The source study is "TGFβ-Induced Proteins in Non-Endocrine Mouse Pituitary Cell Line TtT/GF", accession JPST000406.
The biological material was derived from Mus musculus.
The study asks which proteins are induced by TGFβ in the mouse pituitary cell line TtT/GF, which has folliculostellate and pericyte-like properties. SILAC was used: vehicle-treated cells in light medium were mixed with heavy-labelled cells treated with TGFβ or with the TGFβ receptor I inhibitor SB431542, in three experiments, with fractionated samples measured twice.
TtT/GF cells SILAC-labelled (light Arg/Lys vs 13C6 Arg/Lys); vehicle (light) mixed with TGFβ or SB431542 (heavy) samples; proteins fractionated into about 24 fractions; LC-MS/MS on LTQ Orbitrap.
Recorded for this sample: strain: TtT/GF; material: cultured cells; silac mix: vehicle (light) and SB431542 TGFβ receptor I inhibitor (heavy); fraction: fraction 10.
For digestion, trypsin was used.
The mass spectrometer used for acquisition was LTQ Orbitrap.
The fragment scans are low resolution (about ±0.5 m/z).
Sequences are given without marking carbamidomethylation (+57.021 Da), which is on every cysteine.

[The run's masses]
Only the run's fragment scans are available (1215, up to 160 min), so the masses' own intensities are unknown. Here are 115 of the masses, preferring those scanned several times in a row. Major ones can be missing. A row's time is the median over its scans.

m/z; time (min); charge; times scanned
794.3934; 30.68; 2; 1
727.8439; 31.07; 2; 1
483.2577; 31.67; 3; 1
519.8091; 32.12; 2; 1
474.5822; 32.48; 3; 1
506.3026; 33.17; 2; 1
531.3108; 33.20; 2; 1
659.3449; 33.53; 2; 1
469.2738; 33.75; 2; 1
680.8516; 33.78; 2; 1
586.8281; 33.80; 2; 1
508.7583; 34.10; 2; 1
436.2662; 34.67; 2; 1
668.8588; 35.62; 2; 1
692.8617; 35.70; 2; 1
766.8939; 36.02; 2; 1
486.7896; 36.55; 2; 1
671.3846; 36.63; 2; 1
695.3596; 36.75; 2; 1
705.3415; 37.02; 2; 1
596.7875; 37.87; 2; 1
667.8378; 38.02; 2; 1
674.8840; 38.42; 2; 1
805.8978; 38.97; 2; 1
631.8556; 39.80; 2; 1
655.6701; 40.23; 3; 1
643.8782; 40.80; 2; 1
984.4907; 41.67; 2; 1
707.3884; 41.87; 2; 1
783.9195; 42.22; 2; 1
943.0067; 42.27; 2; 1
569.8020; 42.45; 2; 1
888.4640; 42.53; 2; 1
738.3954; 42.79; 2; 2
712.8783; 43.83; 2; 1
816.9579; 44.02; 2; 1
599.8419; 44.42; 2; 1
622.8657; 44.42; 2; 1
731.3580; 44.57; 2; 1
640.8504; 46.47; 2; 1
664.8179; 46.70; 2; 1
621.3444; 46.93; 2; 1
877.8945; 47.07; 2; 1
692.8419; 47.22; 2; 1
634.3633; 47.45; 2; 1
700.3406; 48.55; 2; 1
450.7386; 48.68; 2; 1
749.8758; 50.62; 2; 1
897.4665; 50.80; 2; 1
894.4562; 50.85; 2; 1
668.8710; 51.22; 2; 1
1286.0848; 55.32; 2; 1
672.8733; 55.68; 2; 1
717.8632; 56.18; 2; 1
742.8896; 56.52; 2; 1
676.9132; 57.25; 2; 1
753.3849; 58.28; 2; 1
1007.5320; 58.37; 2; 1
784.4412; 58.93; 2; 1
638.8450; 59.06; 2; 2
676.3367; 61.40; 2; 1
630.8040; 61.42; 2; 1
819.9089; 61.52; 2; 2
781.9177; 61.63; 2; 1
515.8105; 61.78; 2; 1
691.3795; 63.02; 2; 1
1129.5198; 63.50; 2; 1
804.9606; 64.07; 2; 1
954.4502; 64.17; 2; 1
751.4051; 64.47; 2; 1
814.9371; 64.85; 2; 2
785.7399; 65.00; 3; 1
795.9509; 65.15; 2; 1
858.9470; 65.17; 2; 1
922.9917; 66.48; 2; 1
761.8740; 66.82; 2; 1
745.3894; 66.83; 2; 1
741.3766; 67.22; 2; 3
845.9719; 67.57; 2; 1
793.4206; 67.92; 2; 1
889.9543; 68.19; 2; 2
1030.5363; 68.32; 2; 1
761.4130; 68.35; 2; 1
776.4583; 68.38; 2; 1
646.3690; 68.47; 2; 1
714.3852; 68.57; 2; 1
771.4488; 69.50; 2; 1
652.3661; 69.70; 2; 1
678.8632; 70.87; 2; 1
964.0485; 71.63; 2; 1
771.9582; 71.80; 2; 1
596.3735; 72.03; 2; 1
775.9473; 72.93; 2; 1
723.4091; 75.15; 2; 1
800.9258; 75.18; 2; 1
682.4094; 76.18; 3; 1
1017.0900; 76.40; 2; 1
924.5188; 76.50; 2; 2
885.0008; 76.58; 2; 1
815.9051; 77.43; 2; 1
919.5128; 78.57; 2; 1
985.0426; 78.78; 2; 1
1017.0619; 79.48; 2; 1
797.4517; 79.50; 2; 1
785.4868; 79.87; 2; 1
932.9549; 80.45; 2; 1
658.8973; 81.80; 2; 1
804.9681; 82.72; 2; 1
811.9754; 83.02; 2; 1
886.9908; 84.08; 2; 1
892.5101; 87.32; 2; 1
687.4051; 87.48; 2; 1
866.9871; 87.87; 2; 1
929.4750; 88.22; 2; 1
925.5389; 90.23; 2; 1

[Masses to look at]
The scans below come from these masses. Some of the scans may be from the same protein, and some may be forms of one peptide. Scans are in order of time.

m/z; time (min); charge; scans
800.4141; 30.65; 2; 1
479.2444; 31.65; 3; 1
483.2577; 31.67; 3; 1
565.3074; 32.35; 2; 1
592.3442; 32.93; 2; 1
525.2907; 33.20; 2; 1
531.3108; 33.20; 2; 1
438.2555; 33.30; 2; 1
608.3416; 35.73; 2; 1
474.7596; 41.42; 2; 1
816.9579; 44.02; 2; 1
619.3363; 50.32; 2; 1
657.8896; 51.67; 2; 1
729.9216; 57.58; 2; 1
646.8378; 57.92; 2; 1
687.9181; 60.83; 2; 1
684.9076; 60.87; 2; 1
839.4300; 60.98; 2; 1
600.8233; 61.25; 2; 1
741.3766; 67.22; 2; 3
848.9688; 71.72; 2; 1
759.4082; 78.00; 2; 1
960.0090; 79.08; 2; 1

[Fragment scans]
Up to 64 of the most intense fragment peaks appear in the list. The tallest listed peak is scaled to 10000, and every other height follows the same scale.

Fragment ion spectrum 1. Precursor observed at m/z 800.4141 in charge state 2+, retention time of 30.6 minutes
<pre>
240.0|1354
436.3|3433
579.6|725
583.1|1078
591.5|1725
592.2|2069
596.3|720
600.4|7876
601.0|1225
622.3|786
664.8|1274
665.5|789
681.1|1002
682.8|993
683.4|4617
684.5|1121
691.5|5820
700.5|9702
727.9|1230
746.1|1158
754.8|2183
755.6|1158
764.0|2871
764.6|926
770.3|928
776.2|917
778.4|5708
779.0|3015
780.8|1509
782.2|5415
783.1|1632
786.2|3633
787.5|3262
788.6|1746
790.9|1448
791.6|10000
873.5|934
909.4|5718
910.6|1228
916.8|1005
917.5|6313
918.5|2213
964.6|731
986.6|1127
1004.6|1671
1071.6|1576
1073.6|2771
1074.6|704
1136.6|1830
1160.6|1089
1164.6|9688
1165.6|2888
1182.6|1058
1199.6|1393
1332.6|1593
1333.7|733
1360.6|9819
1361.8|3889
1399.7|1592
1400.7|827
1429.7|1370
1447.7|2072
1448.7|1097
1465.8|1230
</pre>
Annotation: y2 = 240.0 | y4 = 436.3 | y5 = 596.3 | y6 = 683.4 | y8 = 909.4 | y9 = 1071.6 | y10 = 1199.6 | y10^2 = 600.4 | y12 = 1399.7 | y12^2 = 700.5 | b6 = 691.5 | b8 = 917.5 | b9 = 1004.6 | b10 = 1164.6 | b10^2 = 583.1 | b12 = 1360.6 | b12^2 = 681.1 | b13 = 1447.7 | y10-NH3 = 1182.6 | y10-H2O^2 = 591.5 | b9-H2O = 986.6 | b11-H2O^2 = 622.3 | b13-H2O = 1429.7 | a10 = 1136.6 | precursor-H2O^2 = 791.6 | y6+i = 684.5 | y8+i = 910.6 | b8+i = 918.5 | b10+i = 1165.6 | b12+i = 1361.8 | y12+i = 1400.7 | b13+i = 1448.7
Sequence: TVAEQR[+6.0201]PESCPVSK[+6.0201]
Probability correct: 99%
Source protein: CCAAT/enhancer-binding protein zeta (Cebpz, P53569)

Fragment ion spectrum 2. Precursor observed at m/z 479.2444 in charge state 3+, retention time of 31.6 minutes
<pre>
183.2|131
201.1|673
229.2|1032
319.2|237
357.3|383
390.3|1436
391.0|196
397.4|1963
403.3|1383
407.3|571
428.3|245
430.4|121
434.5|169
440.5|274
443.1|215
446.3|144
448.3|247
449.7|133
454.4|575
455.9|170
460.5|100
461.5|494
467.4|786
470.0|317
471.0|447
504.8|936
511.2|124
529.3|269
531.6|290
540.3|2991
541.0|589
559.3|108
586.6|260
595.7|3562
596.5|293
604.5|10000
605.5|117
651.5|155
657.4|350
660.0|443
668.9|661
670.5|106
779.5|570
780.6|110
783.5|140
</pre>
Annotation: y3 = 319.2 | y4 = 448.3 | y7 = 779.5 | y7^2 = 390.3 | y8^2 = 454.4 | y9^2 = 504.8 | y10^2 = 540.3 | y11^2 = 604.5 | y11^3 = 403.3 | y12^2 = 668.9 | b2 = 229.2 | b3 = 357.3 | b4 = 428.3 | b5 = 529.3 | b6 = 657.4 | y11-H2O^2 = 595.7 | y11-H2O^3 = 397.4 | y12-H2O^2 = 660.0 | a2 = 201.1 | y7+i = 780.6
Sequence: VEQATKPSFESGR
Probability correct: 99%
Source protein: RNA-binding motif protein, X chromosome (Rbmx, Q9WV02) (or a close relative)

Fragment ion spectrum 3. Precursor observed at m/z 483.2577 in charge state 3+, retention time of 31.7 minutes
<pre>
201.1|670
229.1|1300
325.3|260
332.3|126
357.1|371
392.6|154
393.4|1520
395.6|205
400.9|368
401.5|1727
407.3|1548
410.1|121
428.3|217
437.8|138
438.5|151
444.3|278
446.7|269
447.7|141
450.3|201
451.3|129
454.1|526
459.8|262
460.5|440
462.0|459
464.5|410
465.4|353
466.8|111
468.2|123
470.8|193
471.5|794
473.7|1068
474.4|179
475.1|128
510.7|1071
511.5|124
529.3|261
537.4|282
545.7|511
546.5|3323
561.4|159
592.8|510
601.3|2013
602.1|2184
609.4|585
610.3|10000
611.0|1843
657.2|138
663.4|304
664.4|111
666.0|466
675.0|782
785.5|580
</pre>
Relative to scan 2, this peptide measures about 12.04 Da heavier. Shared peaks include that scan's b2, b3, b4 and b5. Moved by the same mass, divided by the ion's charge: scan 2's y9^2 to 510.7, y10^2 to 546.5, y11^2 to 610.3, y11^3 to 407.3, y12^2 to 675.0.
Annotation: y3 = 325.3 | y4 = 454.1 | y5 = 601.3 | y7 = 785.5 | y7^2 = 393.4 | y9^2 = 510.7 | y10^2 = 546.5 | y11^2 = 610.3 | y11^3 = 407.3 | y12^2 = 675.0 | b2 = 229.1 | b3 = 357.1 | b4 = 428.3 | b5 = 529.3 | b6 = 663.4 | a2 = 201.1 | y11-H2O^3 or y11-NH3^3 = 401.5 | b6+i = 664.4
Sequence: VEQATK[+6.0201]PSFESGR[+6.0201]
Probability correct: 99%
Source protein: RNA-binding motif protein, X chromosome (Rbmx, Q9WV02) (or a close relative)

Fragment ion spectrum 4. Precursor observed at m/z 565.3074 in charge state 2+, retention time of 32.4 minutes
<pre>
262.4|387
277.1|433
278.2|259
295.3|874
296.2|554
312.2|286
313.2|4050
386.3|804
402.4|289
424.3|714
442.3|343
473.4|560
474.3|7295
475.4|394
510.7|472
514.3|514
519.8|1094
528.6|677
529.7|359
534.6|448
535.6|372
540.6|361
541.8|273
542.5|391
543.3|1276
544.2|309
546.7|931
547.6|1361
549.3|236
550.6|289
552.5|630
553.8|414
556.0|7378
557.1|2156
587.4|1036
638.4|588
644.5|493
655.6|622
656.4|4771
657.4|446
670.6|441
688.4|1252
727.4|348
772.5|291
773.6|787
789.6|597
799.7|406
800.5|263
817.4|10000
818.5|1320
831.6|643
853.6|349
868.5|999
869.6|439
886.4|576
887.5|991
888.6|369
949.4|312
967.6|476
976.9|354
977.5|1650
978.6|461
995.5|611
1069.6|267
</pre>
Annotation: y2 = 313.2 | y3 = 442.3 | y4 = 543.3 | y5 = 656.4 | y6^2 = 386.3 | y7 = 868.5 | y8 = 967.6 | b2 = 262.4 | b4 = 474.3 | b5 = 587.4 | b6 = 688.4 | b7 = 817.4 | b8 = 977.5 | y2-H2O = 295.3 | y3-H2O = 424.3 | y5-H2O = 638.4 | precursor-H2O^2 = 556.0 | b4+i = 475.4 | y4+i = 544.2 | y5+i = 657.4 | b7+i = 818.5 | y7+i = 869.6 | b8+i = 978.6
Sequence: R[+6.0201]VPDITECK[+6.0201]
Probability correct: 99%
Source protein: NADH dehydrogenase [ubiquinone] 1 beta subcomplex subunit 10 (Ndufb10, Q9DCS9)

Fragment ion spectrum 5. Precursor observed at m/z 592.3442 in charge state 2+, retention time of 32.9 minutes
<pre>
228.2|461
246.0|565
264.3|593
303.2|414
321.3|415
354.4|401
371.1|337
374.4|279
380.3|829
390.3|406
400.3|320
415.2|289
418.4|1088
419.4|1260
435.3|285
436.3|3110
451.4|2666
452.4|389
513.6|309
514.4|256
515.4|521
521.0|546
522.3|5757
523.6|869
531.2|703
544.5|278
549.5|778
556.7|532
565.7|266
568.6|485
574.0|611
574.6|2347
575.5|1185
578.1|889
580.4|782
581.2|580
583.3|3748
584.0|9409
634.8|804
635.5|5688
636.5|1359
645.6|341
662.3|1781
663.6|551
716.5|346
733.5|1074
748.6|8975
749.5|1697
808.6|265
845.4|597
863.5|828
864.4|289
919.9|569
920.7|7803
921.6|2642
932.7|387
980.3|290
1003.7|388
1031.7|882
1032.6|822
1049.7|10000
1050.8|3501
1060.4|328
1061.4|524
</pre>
Annotation: y3 = 380.3 | y4 = 451.4 | y5 = 522.3 | y6 = 635.5 | y7 = 748.6 | y8 = 863.5 | y9 = 920.7 | y10 = 1049.7 | b2 = 264.3 | b3 = 321.3 | b4 = 436.3 | b5 = 549.5 | b6 = 662.3 | b7 = 733.5 | b9 = 932.7 | b10 = 1003.7 | y10-H2O = 1031.7 | b3-H2O = 303.2 | b4-H2O = 418.4 | b4-NH3 = 419.4 | b7-NH3 = 716.5 | precursor-H2O^2 = 583.3 | y4+i = 452.4 | y6+i = 636.5 | y7+i = 749.5 | y8+i = 864.4 | y9+i = 921.6 | y10+i = 1050.8
Sequence: K[+6.0201]EGDLLAAQAR[+6.0201]
Probability correct: 99%
Source protein: Prelamin-A/C (Lmna, P48678)

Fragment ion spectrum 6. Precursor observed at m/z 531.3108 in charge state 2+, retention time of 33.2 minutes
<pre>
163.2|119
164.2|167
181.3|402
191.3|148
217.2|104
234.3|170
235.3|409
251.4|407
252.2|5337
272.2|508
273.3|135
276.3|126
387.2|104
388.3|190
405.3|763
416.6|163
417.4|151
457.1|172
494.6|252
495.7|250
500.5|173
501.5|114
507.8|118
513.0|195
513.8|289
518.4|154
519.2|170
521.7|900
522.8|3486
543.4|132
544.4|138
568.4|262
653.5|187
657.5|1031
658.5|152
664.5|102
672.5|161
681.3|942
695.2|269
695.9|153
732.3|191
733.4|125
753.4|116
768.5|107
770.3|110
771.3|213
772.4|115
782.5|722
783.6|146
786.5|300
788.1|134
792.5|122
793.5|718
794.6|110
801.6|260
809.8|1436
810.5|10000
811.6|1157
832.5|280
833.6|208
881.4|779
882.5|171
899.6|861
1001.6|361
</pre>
Annotation: y1 = 181.3 | y2 = 252.2 | y5 = 657.5 | y6 = 786.5 | y7 = 899.6 | b3 = 405.3 | b4 = 568.4 | b5 = 681.3 | b6 = 810.5 | y2-NH3 = 235.3 | b6-NH3 = 793.5 | a6 = 782.5 | y5+i = 658.5 | b6-NH3+i = 794.6 | b6+i = 811.6
Sequence: R[+6.0201]IEYIEAR[+6.0201]
Probability correct: 99%
Source protein: Protein BRICK1 (Brk1, Q91VR8)

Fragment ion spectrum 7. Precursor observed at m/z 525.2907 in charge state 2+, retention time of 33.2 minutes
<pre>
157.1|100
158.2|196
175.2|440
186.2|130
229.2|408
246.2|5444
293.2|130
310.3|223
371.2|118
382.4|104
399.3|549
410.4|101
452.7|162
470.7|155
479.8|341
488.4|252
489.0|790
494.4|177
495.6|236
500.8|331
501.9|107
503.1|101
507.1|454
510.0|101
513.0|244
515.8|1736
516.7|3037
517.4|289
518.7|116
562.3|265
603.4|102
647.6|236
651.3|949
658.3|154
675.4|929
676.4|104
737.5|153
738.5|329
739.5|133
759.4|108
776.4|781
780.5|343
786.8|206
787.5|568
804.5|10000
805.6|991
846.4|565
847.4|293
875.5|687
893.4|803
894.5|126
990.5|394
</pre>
Annotation: y1 = 175.2 | y2 = 246.2 | y4 = 488.4 | y5 = 651.3 | y6 = 780.5 | y7 = 893.4 | b3 = 399.3 | b4 = 562.3 | b5 = 675.4 | b6 = 804.5 | y2-NH3 = 229.2 | b6-NH3 = 787.5 | a6 = 776.4 | precursor-H2O^2 = 516.7 | b5+i = 676.4 | b6+i = 805.6 | y7+i = 894.5
Sequence: RIEYIEAR
Probability correct: 99%
Source protein: Protein BRICK1 (Brk1, Q91VR8)

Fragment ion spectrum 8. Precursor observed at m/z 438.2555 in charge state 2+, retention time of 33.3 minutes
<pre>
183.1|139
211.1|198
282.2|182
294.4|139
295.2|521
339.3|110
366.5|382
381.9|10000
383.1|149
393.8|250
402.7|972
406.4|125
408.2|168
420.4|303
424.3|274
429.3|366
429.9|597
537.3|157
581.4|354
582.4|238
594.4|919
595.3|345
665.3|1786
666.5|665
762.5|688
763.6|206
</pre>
Annotation: y2 = 295.2 | y3 = 424.3 | y5 = 594.4 | y6 = 665.3 | y7 = 762.5 | y7^2 = 381.9 | b2 = 211.1 | b3 = 282.2 | b4 = 339.3 | b6 = 581.4 | precursor-H2O^2 = 429.3 | y5+i = 595.3 | y6+i = 666.5 | y7+i = 763.6
Sequence: IPAGLENR[+6.0201]
Probability correct: 99%
Source protein: D-dopachrome decarboxylase (Ddt, O35215)

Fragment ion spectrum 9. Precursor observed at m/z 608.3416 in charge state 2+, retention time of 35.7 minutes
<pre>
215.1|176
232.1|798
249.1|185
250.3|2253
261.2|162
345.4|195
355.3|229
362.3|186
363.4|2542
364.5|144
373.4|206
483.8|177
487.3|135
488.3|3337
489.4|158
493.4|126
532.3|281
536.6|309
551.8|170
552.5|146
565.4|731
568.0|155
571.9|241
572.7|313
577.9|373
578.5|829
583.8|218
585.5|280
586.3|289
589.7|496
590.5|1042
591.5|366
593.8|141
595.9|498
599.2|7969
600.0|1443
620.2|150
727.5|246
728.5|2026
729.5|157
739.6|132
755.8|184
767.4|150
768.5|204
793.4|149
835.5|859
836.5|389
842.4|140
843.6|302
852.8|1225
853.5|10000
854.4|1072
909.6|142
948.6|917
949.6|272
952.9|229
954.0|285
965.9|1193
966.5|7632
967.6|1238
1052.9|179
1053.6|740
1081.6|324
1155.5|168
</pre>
Annotation: y2 = 250.3 | y3 = 363.4 | y6 = 728.5 | y7 = 843.6 | y9 = 1053.6 | b3 = 373.4 | b4 = 488.3 | b7 = 853.5 | b8 = 966.5 | b9^2 = 532.3 | b3-H2O = 355.3 | b7-H2O = 835.5 | b8-H2O = 948.6 | precursor-H2O^2 = 599.2 | y3+i = 364.5 | b4+i = 489.4 | y6+i = 729.5 | b7+i = 854.4 | b8+i = 967.6
Sequence: R[+6.0201]PIDSYDLPK[+6.0201]
Probability correct: 99%
Source protein: LIM domain only 7 (Lmo7, A0AAQ4VMW3)

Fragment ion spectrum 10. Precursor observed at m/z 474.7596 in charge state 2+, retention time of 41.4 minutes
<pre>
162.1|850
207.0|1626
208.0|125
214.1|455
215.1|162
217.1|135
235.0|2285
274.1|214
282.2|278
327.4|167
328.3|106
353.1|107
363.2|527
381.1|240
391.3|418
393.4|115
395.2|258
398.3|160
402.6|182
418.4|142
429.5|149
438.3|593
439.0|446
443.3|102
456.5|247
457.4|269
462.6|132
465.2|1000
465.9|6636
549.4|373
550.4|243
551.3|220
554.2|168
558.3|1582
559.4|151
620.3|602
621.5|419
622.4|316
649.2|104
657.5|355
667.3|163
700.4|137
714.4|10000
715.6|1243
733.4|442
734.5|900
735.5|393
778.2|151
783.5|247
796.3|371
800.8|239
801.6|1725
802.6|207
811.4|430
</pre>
Annotation: y2 = 282.2 | y3 = 395.2 | y4 = 558.3 | y5 = 657.5 | y6 = 714.4 | y7 = 801.6 | b2 = 235.0 | b4 = 391.3 | b7 = 796.3 | y7-H2O = 783.5 | b3-H2O = 274.1 | a2 = 207.0 | precursor-H2O^2 = 465.9 | y4+i = 559.4 | y6+i = 715.6 | y7+i = 802.6
Sequence: FSGVYLEK[+6.0201]
Probability correct: 99%
Source protein: Indolethylamine N-methyltransferase (Inmt, P40936)

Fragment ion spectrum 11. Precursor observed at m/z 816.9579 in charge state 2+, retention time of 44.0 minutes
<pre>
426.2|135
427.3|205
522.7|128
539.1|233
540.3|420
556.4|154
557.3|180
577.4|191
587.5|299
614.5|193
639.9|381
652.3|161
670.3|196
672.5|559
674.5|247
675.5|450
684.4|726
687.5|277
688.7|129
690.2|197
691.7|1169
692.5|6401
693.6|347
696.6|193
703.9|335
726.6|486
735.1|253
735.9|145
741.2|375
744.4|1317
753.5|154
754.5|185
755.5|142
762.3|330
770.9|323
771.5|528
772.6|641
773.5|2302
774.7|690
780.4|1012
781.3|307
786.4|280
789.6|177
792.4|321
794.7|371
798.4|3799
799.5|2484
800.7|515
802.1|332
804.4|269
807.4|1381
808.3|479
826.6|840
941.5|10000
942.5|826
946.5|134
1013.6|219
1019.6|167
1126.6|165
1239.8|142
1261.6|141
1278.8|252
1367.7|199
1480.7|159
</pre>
Annotation: y6 = 692.5 | y7 = 807.4 | y11 = 1278.8 | y11^2 = 639.9 | b7 = 826.6 | b8 = 941.5 | b12 = 1367.7 | y6-H2O = 674.5 | a7 = 798.4 | y7+i = 808.3 | b8+i = 942.5
Sequence: IQIPR[+6.0201]PDDPSNQIK[+6.0201]
Probability correct: 99%
Source protein: Vigilin (Hdlbp, Q8VDJ3)

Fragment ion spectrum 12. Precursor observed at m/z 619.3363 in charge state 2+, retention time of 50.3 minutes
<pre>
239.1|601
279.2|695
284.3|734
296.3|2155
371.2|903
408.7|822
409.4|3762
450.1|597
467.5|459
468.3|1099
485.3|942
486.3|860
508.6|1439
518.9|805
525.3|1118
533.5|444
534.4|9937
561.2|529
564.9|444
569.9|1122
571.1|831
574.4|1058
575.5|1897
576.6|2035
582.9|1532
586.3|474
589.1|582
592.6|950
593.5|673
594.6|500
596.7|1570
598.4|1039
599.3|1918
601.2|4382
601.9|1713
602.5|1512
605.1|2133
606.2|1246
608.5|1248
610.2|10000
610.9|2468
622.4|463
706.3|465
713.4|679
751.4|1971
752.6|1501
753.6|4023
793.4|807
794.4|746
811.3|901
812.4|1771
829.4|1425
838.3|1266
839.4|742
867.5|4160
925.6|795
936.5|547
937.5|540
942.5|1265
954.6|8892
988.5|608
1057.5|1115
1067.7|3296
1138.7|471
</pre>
Annotation: y2 = 296.3 | y3 = 409.4 | y5 = 622.4 | y6 = 753.6 | y7 = 867.5 | y8 = 954.6 | y9 = 1067.7 | y9^2 = 534.4 | y10 = 1138.7 | y10^2 = 569.9 | b3 = 284.3 | b4 = 371.2 | b5 = 485.3 | b9 = 942.5 | y2-NH3 = 279.2 | y8-H2O = 936.5 | b5-H2O = 467.5 | b5-NH3 = 468.3 | b6-H2O = 598.4 | b6-NH3 = 599.3 | b7-NH3 = 713.4 | b9-NH3 = 925.6 | precursor-H2O^2 = 610.2
Sequence: VALSNMNVIDR[+6.0201]
Probability correct: 99%
Source protein: Puromycin-sensitive aminopeptidase (Npepps, Q11011)

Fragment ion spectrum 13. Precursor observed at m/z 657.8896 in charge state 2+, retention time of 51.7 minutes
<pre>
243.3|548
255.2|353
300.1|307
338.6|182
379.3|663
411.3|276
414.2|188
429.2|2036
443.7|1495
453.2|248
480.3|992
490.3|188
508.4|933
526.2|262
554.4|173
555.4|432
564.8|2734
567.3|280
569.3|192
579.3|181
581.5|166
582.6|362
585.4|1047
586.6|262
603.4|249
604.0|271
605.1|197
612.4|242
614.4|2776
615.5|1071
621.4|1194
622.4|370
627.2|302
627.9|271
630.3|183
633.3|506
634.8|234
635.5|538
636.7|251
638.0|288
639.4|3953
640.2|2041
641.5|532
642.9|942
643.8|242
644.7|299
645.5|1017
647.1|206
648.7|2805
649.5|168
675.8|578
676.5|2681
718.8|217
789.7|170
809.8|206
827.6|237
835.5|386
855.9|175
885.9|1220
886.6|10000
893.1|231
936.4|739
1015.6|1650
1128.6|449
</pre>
Annotation: y3 = 379.3 | y4 = 480.3 | y6 = 676.5 | y8 = 886.6 | y8^2 = 443.7 | y9 = 1015.6 | y10 = 1128.6 | y10^2 = 564.8 | y11^2 = 614.4 | b3 = 300.1 | b4 = 429.2 | b5 = 526.2 | b6 = 639.4 | b8 = 835.5 | b9 = 936.4 | b4-H2O = 411.3 | b6-H2O = 621.4 | b5-H2O or y9^2 = 508.4 | precursor-H2O^2 = 648.7 | b6-H2O+i = 622.4 | b6+i = 640.2
Sequence: SVIEPLPVTPTR[+6.0201]
Probability correct: 99%
Source protein: Serine/threonine-protein kinase PAK 1 (Pak1, O88643)

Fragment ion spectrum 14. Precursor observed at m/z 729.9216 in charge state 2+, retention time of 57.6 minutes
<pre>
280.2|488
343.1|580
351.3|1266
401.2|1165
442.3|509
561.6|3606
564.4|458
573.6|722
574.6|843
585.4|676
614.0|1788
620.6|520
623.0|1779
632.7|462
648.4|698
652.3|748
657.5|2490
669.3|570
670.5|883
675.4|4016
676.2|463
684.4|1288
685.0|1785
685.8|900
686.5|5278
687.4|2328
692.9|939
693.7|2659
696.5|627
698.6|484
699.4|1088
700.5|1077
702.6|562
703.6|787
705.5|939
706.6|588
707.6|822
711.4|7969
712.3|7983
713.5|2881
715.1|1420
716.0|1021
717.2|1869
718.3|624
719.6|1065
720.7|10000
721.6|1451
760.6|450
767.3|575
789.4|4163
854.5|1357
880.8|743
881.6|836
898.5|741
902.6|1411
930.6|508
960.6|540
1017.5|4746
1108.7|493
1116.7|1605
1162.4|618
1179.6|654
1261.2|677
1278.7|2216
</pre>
Annotation: y2 = 280.2 | y3 = 351.3 | y5 = 561.6 | y6 = 675.4 | y7 = 789.4 | y8 = 902.6 | y9 = 1017.5 | y10 = 1116.7 | y11^2 = 623.0 | b3 = 343.1 | b4 = 442.3 | b8 = 898.5 | b10 = 1108.7 | b11 = 1179.6 | b12 = 1278.7 | y11-H2O^2 = 614.0 | b6-H2O = 652.3 | b7-NH3 = 767.3 | precursor-H2O^2 = 720.7
Sequence: LTQVDLNNPIAVR[+6.0201]
Probability correct: 99%
Source protein: N-acetylated-alpha-linked acidic dipeptidase 2 (Naalad2, Q9CZR2)

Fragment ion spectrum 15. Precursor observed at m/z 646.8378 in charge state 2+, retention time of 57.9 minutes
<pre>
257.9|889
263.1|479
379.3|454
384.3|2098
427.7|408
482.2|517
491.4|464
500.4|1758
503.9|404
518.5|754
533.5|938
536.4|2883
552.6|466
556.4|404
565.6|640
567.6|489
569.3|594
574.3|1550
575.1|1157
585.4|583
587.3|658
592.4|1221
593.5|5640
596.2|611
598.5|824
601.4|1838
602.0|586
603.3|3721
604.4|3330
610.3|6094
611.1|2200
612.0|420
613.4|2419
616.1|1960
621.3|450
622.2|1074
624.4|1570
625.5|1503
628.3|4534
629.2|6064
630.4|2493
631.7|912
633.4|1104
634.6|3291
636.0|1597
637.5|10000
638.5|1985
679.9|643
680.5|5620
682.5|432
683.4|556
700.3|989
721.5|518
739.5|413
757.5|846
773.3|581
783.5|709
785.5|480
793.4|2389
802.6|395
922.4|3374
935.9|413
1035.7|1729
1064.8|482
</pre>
Annotation: y6 = 536.4 | y7 = 593.5 | y8 = 680.5 | y9 = 793.4 | y10 = 922.4 | y11 = 1035.7 | b4 = 500.4 | b5 = 613.4 | b6 = 700.3 | b7 = 757.5 | b4-H2O = 482.2 | b6-H2O = 682.5 | b7-H2O = 739.5 | a5 = 585.4 | precursor-H2O^2 = 637.5
Sequence: WAIELSGPGGGSR[+6.0201]
Probability correct: 99%
Source protein: ER membrane protein complex subunit 4 (Emc4, Q9CZX9)

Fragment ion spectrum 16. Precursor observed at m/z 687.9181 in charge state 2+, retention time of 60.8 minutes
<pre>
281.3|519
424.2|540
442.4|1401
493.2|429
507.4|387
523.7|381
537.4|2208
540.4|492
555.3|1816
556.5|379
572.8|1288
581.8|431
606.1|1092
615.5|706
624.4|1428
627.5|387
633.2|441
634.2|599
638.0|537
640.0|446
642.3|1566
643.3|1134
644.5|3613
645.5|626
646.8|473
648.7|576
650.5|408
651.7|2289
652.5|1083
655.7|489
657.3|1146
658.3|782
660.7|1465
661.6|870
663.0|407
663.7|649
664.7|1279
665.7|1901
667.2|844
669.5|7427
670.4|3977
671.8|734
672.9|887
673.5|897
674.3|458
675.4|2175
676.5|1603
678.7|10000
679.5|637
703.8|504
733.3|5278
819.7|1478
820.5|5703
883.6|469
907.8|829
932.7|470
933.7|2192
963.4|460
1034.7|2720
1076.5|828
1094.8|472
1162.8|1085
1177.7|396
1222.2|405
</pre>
Annotation: y2 = 281.3 | y4 = 507.4 | y6 = 733.3 | y7 = 820.5 | y8 = 933.7 | y9 = 1034.7 | y11 = 1162.8 | b5 = 442.4 | b6 = 555.3 | b7 = 642.3 | b11 = 1094.8 | b5-H2O = 424.2 | b6-H2O = 537.4 | b7-H2O = 624.4 | precursor-H2O^2 = 678.7 | b6+i = 556.5
Sequence: VLGATLSPELIQK[+6.0201]
Probability correct: 99%
Source protein: Puromycin-sensitive aminopeptidase (Npepps, Q11011)

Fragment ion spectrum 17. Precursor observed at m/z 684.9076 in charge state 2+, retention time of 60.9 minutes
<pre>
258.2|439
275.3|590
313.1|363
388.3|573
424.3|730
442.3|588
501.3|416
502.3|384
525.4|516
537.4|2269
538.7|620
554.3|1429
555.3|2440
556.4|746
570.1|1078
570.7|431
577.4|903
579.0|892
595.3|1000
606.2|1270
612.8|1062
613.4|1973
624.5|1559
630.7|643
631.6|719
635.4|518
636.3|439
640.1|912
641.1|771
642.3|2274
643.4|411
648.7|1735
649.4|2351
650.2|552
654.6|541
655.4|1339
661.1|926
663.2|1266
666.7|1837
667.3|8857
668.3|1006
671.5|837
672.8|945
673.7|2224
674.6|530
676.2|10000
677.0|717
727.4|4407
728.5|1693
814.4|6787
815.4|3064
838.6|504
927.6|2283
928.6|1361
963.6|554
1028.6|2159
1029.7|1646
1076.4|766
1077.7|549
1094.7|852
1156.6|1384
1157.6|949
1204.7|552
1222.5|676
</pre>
Compared with scan 16, this peptide measures about 6.02 Da lighter. Shared peaks include that scan's b5, b6, b7 and b11. Shifted by that mass: scan 16's y2 to 275.3, y4 to 501.3, y6 to 727.4, y7 to 814.4, y8 to 927.6.
Annotation: y2 = 275.3 | y3 = 388.3 | y4 = 501.3 | y6 = 727.4 | y7 = 814.4 | y8 = 927.6 | y9 = 1028.6 | y11 = 1156.6 | y11^2 = 579.0 | y12^2 = 635.4 | b5 = 442.3 | b6 = 555.3 | b7 = 642.3 | b11 = 1094.7 | b12 = 1222.5 | y2-NH3 = 258.2 | y5-NH3 = 613.4 | b5-H2O = 424.3 | b6-H2O = 537.4 | b7-H2O = 624.5 | b10-H2O = 963.6 | b12-H2O = 1204.7 | a4 = 313.1 | precursor-H2O^2 = 676.2 | b6+i = 556.4 | b7+i = 643.4 | y6+i = 728.5 | y7+i = 815.4 | y8+i = 928.6 | y9+i = 1029.7 | y11+i = 1157.6
Sequence: VLGATLSPELIQK
Probability correct: 99%
Source protein: Puromycin-sensitive aminopeptidase (Npepps, Q11011)

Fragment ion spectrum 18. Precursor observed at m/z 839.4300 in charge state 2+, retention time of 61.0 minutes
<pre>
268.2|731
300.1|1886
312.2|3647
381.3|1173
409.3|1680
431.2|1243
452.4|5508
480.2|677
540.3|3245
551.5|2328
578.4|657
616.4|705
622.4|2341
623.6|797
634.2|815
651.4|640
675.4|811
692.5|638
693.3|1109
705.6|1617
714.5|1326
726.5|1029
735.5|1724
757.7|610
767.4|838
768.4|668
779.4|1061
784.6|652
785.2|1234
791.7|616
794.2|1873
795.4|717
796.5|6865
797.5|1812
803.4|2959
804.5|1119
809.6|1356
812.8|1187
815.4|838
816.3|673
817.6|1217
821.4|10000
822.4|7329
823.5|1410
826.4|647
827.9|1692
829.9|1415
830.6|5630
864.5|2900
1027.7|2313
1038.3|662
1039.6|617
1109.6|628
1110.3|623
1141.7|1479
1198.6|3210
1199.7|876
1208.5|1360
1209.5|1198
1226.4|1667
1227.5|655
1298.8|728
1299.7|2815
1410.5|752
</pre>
Annotation: y2 = 268.2 | y3 = 381.3 | y4 = 452.4 | y5 = 551.5 | y6 = 622.4 | y7 = 735.5 | y8 = 864.5 | y9 = 1027.7 | y10 = 1141.7 | y11 = 1198.6 | y12 = 1299.7 | y13^2 = 714.5 | b4 = 480.2 | b6 = 651.4 | b11 = 1226.4 | y13-H2O^2 = 705.6 | b6-NH3 = 634.2 | b9-H2O = 1038.3 | b9-NH3 = 1039.6 | b10-H2O = 1109.6 | b11-H2O = 1208.5 | precursor-H2O^2 = 830.6 | y6+i = 623.6 | y11+i = 1199.7 | b11-H2O+i = 1209.5 | b11+i = 1227.5
Sequence: YSQTGNYELAVALSR[+6.0201]
Probability correct: 99%
Source protein: Dolichyl-diphosphooligosaccharide--protein glycosyltransferase 48 kDa subunit (Ddost, O54734)

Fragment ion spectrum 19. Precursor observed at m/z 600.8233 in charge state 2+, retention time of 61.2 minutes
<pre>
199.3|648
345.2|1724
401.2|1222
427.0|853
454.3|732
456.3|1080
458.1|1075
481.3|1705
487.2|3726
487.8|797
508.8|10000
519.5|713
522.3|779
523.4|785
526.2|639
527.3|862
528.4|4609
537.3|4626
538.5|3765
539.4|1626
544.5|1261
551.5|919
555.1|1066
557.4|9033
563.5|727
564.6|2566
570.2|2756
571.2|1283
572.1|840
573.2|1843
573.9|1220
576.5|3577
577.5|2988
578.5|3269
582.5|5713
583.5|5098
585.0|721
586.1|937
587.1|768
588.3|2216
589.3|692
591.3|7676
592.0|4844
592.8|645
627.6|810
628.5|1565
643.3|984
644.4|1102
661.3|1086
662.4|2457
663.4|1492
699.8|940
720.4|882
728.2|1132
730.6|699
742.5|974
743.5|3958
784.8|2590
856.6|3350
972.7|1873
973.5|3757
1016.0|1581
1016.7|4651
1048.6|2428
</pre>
Annotation: y4 = 481.3 | y5 = 628.5 | y6 = 743.5 | y7 = 856.6 | y8 = 1016.7 | y8^2 = 508.8 | y9^2 = 544.5 | b3 = 345.2 | b5 = 573.2 | b6 = 720.4 | b9 = 1048.6 | precursor-H2O^2 = 592.0
Sequence: IACLDFSLQK[+6.0201]
Probability correct: 99%
Source protein: T-complex protein 1 subunit alpha (Tcp1, P11983)

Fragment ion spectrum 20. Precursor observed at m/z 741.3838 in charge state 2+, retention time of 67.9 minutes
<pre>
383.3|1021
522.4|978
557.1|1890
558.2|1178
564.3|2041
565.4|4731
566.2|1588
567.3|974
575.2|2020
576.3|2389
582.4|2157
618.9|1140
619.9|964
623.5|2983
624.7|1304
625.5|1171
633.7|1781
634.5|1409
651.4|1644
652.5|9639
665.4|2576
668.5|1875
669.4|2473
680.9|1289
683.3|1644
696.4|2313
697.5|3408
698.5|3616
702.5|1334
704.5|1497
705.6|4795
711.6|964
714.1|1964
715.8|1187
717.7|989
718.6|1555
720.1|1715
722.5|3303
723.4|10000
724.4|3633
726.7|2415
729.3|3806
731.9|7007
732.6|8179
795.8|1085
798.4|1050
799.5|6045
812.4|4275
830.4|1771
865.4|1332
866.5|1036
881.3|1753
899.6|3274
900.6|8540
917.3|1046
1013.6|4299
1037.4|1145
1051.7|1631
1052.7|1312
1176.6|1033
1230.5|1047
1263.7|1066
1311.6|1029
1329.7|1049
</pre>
Annotation: y5 = 565.4 | y6 = 652.5 | y7 = 799.5 | y8 = 900.6 | y9 = 1013.6 | y11 = 1263.7 | b5 = 582.4 | b6 = 683.3 | b7 = 830.4 | b12 = 1329.7 | b6-H2O = 665.4 | b8-H2O = 899.6 | precursor-H2O^2 = 732.6
Sequence: FASYLTFSPSEVK[+6.0201]
Probability correct: 99%
Source protein: Delta-1-pyrroline-5-carboxylate synthase (Aldh18a1, Q9Z110)

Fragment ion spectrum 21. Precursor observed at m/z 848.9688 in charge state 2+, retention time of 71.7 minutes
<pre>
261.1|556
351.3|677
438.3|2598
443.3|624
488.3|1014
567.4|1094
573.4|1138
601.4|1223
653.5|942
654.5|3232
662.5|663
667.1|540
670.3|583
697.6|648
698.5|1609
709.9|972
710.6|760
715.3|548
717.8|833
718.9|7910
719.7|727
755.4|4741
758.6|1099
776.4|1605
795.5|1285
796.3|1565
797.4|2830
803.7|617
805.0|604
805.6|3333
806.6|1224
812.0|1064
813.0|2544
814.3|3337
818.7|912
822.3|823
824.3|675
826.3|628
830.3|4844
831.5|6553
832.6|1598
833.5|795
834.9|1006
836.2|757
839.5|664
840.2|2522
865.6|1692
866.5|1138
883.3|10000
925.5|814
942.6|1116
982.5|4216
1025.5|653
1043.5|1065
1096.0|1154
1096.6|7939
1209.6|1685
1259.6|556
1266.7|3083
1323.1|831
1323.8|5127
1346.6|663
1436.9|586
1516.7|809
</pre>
Annotation: y3 = 351.3 | y4 = 438.3 | y5 = 567.4 | y6 = 654.5 | y7 = 755.4 | y8 = 883.3 | y9 = 982.5 | y10 = 1096.6 | y11 = 1209.6 | y12 = 1266.7 | y13 = 1323.8 | y13^2 = 662.5 | y14 = 1436.9 | y14^2 = 718.9 | b2 = 261.1 | b5 = 488.3 | b6 = 601.4 | b7 = 715.3 | b8 = 814.3 | b9 = 942.6 | b10 = 1043.5 | b12 = 1259.6 | b13 = 1346.6 | b15 = 1516.7 | y8-H2O = 865.6 | y13-H2O^2 = 653.5 | y14-H2O^2 = 709.9 | b7-H2O = 697.6 | b7-NH3 = 698.5 | b8-NH3 = 797.4 | b9-NH3 = 925.5 | b10-H2O = 1025.5 | a6 = 573.4 | precursor-H2O^2 = 840.2 | y8-H2O+i = 866.5
Sequence: LFIGGLNVQTSESGLR[+6.0201]
Probability correct: 99%
Source protein: Heterogeneous nuclear ribonucleoprotein A0 (Hnrnpa0, Q9CX86)

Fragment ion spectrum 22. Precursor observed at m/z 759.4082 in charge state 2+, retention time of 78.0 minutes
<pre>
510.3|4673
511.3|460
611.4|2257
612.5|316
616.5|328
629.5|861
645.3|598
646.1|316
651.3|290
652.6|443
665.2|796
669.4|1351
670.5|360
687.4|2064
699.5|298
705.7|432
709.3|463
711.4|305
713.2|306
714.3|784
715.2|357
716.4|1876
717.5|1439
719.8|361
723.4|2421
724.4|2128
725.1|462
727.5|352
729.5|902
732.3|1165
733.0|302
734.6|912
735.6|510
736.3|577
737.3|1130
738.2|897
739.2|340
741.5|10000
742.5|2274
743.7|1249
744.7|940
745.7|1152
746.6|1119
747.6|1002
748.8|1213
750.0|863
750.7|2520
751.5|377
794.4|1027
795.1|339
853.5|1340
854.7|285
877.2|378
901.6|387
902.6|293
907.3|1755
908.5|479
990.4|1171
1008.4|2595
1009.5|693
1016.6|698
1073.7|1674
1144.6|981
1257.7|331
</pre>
Annotation: y4 = 510.3 | y5 = 611.4 | y7 = 853.5 | y8 = 1016.6 | y9 = 1073.7 | y10 = 1144.6 | y11 = 1257.7 | y11^2 = 629.5 | b6 = 665.2 | b7 = 794.4 | b8 = 907.3 | b9 = 1008.4 | b9-H2O = 990.4 | precursor-H2O^2 = 750.7 | y4+i = 511.3 | y5+i = 612.5 | y7+i = 854.7 | b8+i = 908.5 | b9+i = 1009.5
Sequence: LFLAGYELTPTMR[+6.0201]
Probability correct: 99%
Source protein: Vacuolar protein sorting-associated protein 26B (Vps26b, Q8C0E2)

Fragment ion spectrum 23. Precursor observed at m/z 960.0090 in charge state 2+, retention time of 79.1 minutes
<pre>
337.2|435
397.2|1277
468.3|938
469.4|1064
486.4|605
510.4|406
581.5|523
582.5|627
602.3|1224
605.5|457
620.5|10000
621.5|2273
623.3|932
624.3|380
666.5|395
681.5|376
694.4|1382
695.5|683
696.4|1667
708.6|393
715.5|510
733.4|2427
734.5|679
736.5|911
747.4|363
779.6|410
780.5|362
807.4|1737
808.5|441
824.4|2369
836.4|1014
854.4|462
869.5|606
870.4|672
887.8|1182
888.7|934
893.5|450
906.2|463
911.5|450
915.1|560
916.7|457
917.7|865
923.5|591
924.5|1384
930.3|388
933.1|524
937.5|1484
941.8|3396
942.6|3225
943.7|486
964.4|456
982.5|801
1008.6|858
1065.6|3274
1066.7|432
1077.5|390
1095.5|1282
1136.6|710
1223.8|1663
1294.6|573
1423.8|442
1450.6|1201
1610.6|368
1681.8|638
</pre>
Annotation: y4 = 469.4 | y5 = 582.5 | y7 = 824.4 | y8 = 937.5 | y9 = 1008.6 | y10 = 1065.6 | y11 = 1136.6 | y13 = 1294.6 | y14 = 1423.8 | b9 = 854.4 | b10 = 911.5 | b11 = 982.5 | b12 = 1095.5 | b15 = 1450.6 | b17 = 1681.8 | y7-NH3 = 807.4 | b9-H2O = 836.4 | b10-H2O = 893.5 | b11-H2O = 964.4 | b12-H2O = 1077.5 | a5 = 468.3 | b7 or y6 = 696.4 | y12 or b13 = 1223.8 | y7-NH3+i = 808.5 | y10+i = 1066.7
Sequence: TPAILEASAGAIQNLCAGR[+6.0201]
Probability correct: 99%
Source protein: Catenin delta-1 (Ctnnd1, P30999)

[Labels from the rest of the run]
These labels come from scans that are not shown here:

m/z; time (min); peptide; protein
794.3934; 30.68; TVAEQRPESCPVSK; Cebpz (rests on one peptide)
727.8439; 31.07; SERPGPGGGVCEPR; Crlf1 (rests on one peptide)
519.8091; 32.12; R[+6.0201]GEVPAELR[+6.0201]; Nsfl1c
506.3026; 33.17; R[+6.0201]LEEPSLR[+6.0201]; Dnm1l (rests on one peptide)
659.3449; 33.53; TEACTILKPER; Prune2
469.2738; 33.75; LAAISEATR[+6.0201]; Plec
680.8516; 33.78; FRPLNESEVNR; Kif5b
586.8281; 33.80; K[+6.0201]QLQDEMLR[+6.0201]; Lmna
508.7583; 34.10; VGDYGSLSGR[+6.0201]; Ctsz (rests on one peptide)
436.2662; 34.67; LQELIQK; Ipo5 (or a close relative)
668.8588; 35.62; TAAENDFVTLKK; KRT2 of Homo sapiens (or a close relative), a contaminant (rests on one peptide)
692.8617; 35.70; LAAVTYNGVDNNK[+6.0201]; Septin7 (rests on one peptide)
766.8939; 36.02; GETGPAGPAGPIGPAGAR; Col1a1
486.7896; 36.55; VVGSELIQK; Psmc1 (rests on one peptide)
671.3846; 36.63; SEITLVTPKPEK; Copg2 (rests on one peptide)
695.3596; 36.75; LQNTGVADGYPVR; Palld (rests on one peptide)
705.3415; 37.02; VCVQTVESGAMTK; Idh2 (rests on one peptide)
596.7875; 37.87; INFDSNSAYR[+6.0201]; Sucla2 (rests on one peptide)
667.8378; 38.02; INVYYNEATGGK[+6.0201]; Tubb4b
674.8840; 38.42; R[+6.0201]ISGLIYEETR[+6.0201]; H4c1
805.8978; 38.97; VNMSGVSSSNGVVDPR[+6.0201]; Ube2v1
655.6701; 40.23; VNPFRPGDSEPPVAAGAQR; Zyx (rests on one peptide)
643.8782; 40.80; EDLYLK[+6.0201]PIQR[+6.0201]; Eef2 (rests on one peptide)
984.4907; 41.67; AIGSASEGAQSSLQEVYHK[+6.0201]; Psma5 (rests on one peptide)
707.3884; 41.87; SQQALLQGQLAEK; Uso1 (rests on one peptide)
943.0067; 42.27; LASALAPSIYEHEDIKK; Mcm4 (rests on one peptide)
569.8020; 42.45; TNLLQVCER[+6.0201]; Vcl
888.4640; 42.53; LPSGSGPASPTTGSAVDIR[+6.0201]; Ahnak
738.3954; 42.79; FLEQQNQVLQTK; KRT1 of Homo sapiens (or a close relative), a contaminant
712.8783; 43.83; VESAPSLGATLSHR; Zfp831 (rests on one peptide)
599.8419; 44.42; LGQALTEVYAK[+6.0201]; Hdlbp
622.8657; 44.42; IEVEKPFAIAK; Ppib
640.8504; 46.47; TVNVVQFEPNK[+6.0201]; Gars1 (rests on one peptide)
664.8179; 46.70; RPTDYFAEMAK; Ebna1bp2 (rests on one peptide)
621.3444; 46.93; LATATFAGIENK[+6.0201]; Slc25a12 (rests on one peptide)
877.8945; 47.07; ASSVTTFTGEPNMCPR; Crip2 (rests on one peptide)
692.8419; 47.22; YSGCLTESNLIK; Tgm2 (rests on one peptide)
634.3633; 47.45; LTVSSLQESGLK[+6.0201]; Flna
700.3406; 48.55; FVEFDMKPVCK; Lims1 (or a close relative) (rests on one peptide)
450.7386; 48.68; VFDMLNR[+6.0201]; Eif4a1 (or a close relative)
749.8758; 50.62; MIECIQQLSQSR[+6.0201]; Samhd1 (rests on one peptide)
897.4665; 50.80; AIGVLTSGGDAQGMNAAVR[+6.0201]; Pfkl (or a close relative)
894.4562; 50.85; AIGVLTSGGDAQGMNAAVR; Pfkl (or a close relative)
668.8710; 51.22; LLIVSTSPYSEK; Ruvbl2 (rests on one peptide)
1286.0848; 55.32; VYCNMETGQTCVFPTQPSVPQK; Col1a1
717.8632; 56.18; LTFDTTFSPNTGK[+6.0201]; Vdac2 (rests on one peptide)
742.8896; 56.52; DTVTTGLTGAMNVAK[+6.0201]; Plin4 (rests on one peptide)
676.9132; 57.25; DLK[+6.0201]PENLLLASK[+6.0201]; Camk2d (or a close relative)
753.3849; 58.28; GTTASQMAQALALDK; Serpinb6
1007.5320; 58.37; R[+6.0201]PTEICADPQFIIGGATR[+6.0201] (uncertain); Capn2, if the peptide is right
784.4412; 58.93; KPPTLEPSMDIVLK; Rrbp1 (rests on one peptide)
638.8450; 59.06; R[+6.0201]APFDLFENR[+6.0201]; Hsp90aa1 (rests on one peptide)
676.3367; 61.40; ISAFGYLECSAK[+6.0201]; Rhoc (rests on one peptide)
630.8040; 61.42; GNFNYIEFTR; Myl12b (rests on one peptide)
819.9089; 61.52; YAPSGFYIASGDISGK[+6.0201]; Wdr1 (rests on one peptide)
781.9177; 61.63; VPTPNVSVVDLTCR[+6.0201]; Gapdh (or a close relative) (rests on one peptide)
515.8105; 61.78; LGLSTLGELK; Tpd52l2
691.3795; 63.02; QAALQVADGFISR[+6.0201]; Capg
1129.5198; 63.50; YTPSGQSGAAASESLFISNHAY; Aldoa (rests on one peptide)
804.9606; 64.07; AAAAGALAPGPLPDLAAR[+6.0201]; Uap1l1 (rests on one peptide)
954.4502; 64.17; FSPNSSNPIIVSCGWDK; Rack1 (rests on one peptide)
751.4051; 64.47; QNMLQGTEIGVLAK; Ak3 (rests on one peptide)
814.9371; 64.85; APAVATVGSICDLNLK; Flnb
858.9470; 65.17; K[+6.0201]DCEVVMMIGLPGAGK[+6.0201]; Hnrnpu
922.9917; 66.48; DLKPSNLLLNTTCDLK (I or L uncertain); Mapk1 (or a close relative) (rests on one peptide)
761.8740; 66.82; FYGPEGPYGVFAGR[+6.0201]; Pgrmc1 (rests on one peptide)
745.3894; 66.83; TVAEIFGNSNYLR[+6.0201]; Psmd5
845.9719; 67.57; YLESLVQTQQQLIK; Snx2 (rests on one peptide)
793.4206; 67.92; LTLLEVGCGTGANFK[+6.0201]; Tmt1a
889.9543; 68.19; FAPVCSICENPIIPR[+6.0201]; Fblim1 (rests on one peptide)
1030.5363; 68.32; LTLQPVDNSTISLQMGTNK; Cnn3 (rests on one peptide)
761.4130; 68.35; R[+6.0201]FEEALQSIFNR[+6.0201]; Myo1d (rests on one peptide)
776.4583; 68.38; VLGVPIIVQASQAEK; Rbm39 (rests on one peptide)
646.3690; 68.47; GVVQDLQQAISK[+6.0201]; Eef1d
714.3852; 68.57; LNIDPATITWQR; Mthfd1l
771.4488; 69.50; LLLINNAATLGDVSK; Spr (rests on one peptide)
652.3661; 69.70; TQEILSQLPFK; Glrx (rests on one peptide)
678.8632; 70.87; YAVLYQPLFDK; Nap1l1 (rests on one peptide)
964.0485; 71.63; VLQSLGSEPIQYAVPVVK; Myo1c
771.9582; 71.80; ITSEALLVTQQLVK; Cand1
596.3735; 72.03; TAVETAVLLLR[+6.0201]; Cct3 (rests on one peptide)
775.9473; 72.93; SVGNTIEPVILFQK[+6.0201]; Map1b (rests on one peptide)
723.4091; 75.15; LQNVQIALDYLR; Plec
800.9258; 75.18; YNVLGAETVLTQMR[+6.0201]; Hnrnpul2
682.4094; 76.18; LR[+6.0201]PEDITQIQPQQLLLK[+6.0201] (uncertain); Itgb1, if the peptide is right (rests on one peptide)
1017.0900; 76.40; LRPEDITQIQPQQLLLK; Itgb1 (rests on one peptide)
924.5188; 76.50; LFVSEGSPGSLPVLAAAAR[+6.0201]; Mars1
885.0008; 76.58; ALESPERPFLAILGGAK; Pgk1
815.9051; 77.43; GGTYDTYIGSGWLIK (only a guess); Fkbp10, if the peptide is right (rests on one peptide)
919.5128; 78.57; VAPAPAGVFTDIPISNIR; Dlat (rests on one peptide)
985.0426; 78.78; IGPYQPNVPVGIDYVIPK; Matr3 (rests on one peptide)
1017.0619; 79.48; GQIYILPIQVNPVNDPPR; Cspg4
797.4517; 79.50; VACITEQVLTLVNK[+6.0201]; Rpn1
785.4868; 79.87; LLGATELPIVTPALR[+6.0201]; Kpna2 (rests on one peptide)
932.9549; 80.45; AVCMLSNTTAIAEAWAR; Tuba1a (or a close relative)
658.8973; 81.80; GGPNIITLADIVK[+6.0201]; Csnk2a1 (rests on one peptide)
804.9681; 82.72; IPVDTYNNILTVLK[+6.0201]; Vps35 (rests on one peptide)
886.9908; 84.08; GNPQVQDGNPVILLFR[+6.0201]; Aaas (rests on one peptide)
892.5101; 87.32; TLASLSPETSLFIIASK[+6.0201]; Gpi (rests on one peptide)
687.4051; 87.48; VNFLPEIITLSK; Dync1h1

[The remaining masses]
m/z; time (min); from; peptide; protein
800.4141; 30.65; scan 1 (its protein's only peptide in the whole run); TVAEQR[+6.0201]PESCPVSK[+6.0201]; Cebpz (rests on one peptide)
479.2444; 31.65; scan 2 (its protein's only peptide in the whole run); VEQATKPSFESGR; Rbmx (or a close relative) (rests on one peptide)
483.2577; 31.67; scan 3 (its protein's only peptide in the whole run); VEQATK[+6.0201]PSFESGR[+6.0201]; Rbmx (or a close relative) (rests on one peptide)
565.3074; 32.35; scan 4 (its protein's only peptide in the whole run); R[+6.0201]VPDITECK[+6.0201]; Ndufb10 (rests on one peptide)
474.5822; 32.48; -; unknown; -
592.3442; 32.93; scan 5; K[+6.0201]EGDLLAAQAR[+6.0201]; Lmna
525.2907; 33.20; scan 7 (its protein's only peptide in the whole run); RIEYIEAR; Brk1 (rests on one peptide)
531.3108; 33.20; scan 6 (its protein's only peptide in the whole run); R[+6.0201]IEYIEAR[+6.0201]; Brk1 (rests on one peptide)
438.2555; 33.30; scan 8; IPAGLENR[+6.0201]; Ddt
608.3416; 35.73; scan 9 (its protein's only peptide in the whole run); R[+6.0201]PIDSYDLPK[+6.0201]; Lmo7 (rests on one peptide)
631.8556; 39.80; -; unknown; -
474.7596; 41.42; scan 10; FSGVYLEK[+6.0201]; Inmt
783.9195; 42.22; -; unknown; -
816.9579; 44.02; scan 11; IQIPR[+6.0201]PDDPSNQIK[+6.0201]; Hdlbp
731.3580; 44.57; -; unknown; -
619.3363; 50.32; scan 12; VALSNMNVIDR[+6.0201]; Npepps
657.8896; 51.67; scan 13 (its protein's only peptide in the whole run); SVIEPLPVTPTR[+6.0201]; Pak1 (rests on one peptide)
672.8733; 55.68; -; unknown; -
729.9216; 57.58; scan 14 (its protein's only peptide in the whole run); LTQVDLNNPIAVR[+6.0201]; Naalad2 (rests on one peptide)
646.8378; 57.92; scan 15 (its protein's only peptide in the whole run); WAIELSGPGGGSR[+6.0201]; Emc4 (rests on one peptide)
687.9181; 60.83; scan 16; VLGATLSPELIQK[+6.0201]; Npepps
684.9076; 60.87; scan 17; VLGATLSPELIQK; Npepps
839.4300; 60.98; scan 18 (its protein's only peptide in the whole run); YSQTGNYELAVALSR[+6.0201]; Ddost (rests on one peptide)
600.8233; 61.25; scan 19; IACLDFSLQK[+6.0201]; Tcp1
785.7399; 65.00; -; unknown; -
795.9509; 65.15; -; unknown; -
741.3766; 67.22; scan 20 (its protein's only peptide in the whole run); FASYLTFSPSEVK[+6.0201]; Aldh18a1 (rests on one peptide)
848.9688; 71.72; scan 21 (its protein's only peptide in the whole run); LFIGGLNVQTSESGLR[+6.0201]; Hnrnpa0 (rests on one peptide)
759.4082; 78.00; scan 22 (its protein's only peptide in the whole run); LFLAGYELTPTMR[+6.0201]; Vps26b (rests on one peptide)
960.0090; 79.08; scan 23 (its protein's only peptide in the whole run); TPAILEASAGAIQNLCAGR[+6.0201]; Ctnnd1 (rests on one peptide)
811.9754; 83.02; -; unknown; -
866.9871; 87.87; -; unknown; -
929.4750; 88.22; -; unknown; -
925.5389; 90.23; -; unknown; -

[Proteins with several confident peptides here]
- Scans 12, 16 and 17: 2 peptides of Puromycin-sensitive aminopeptidase (Npepps, Q11011). These scans cover residues 212-222 and 783-795 of its 920 residues.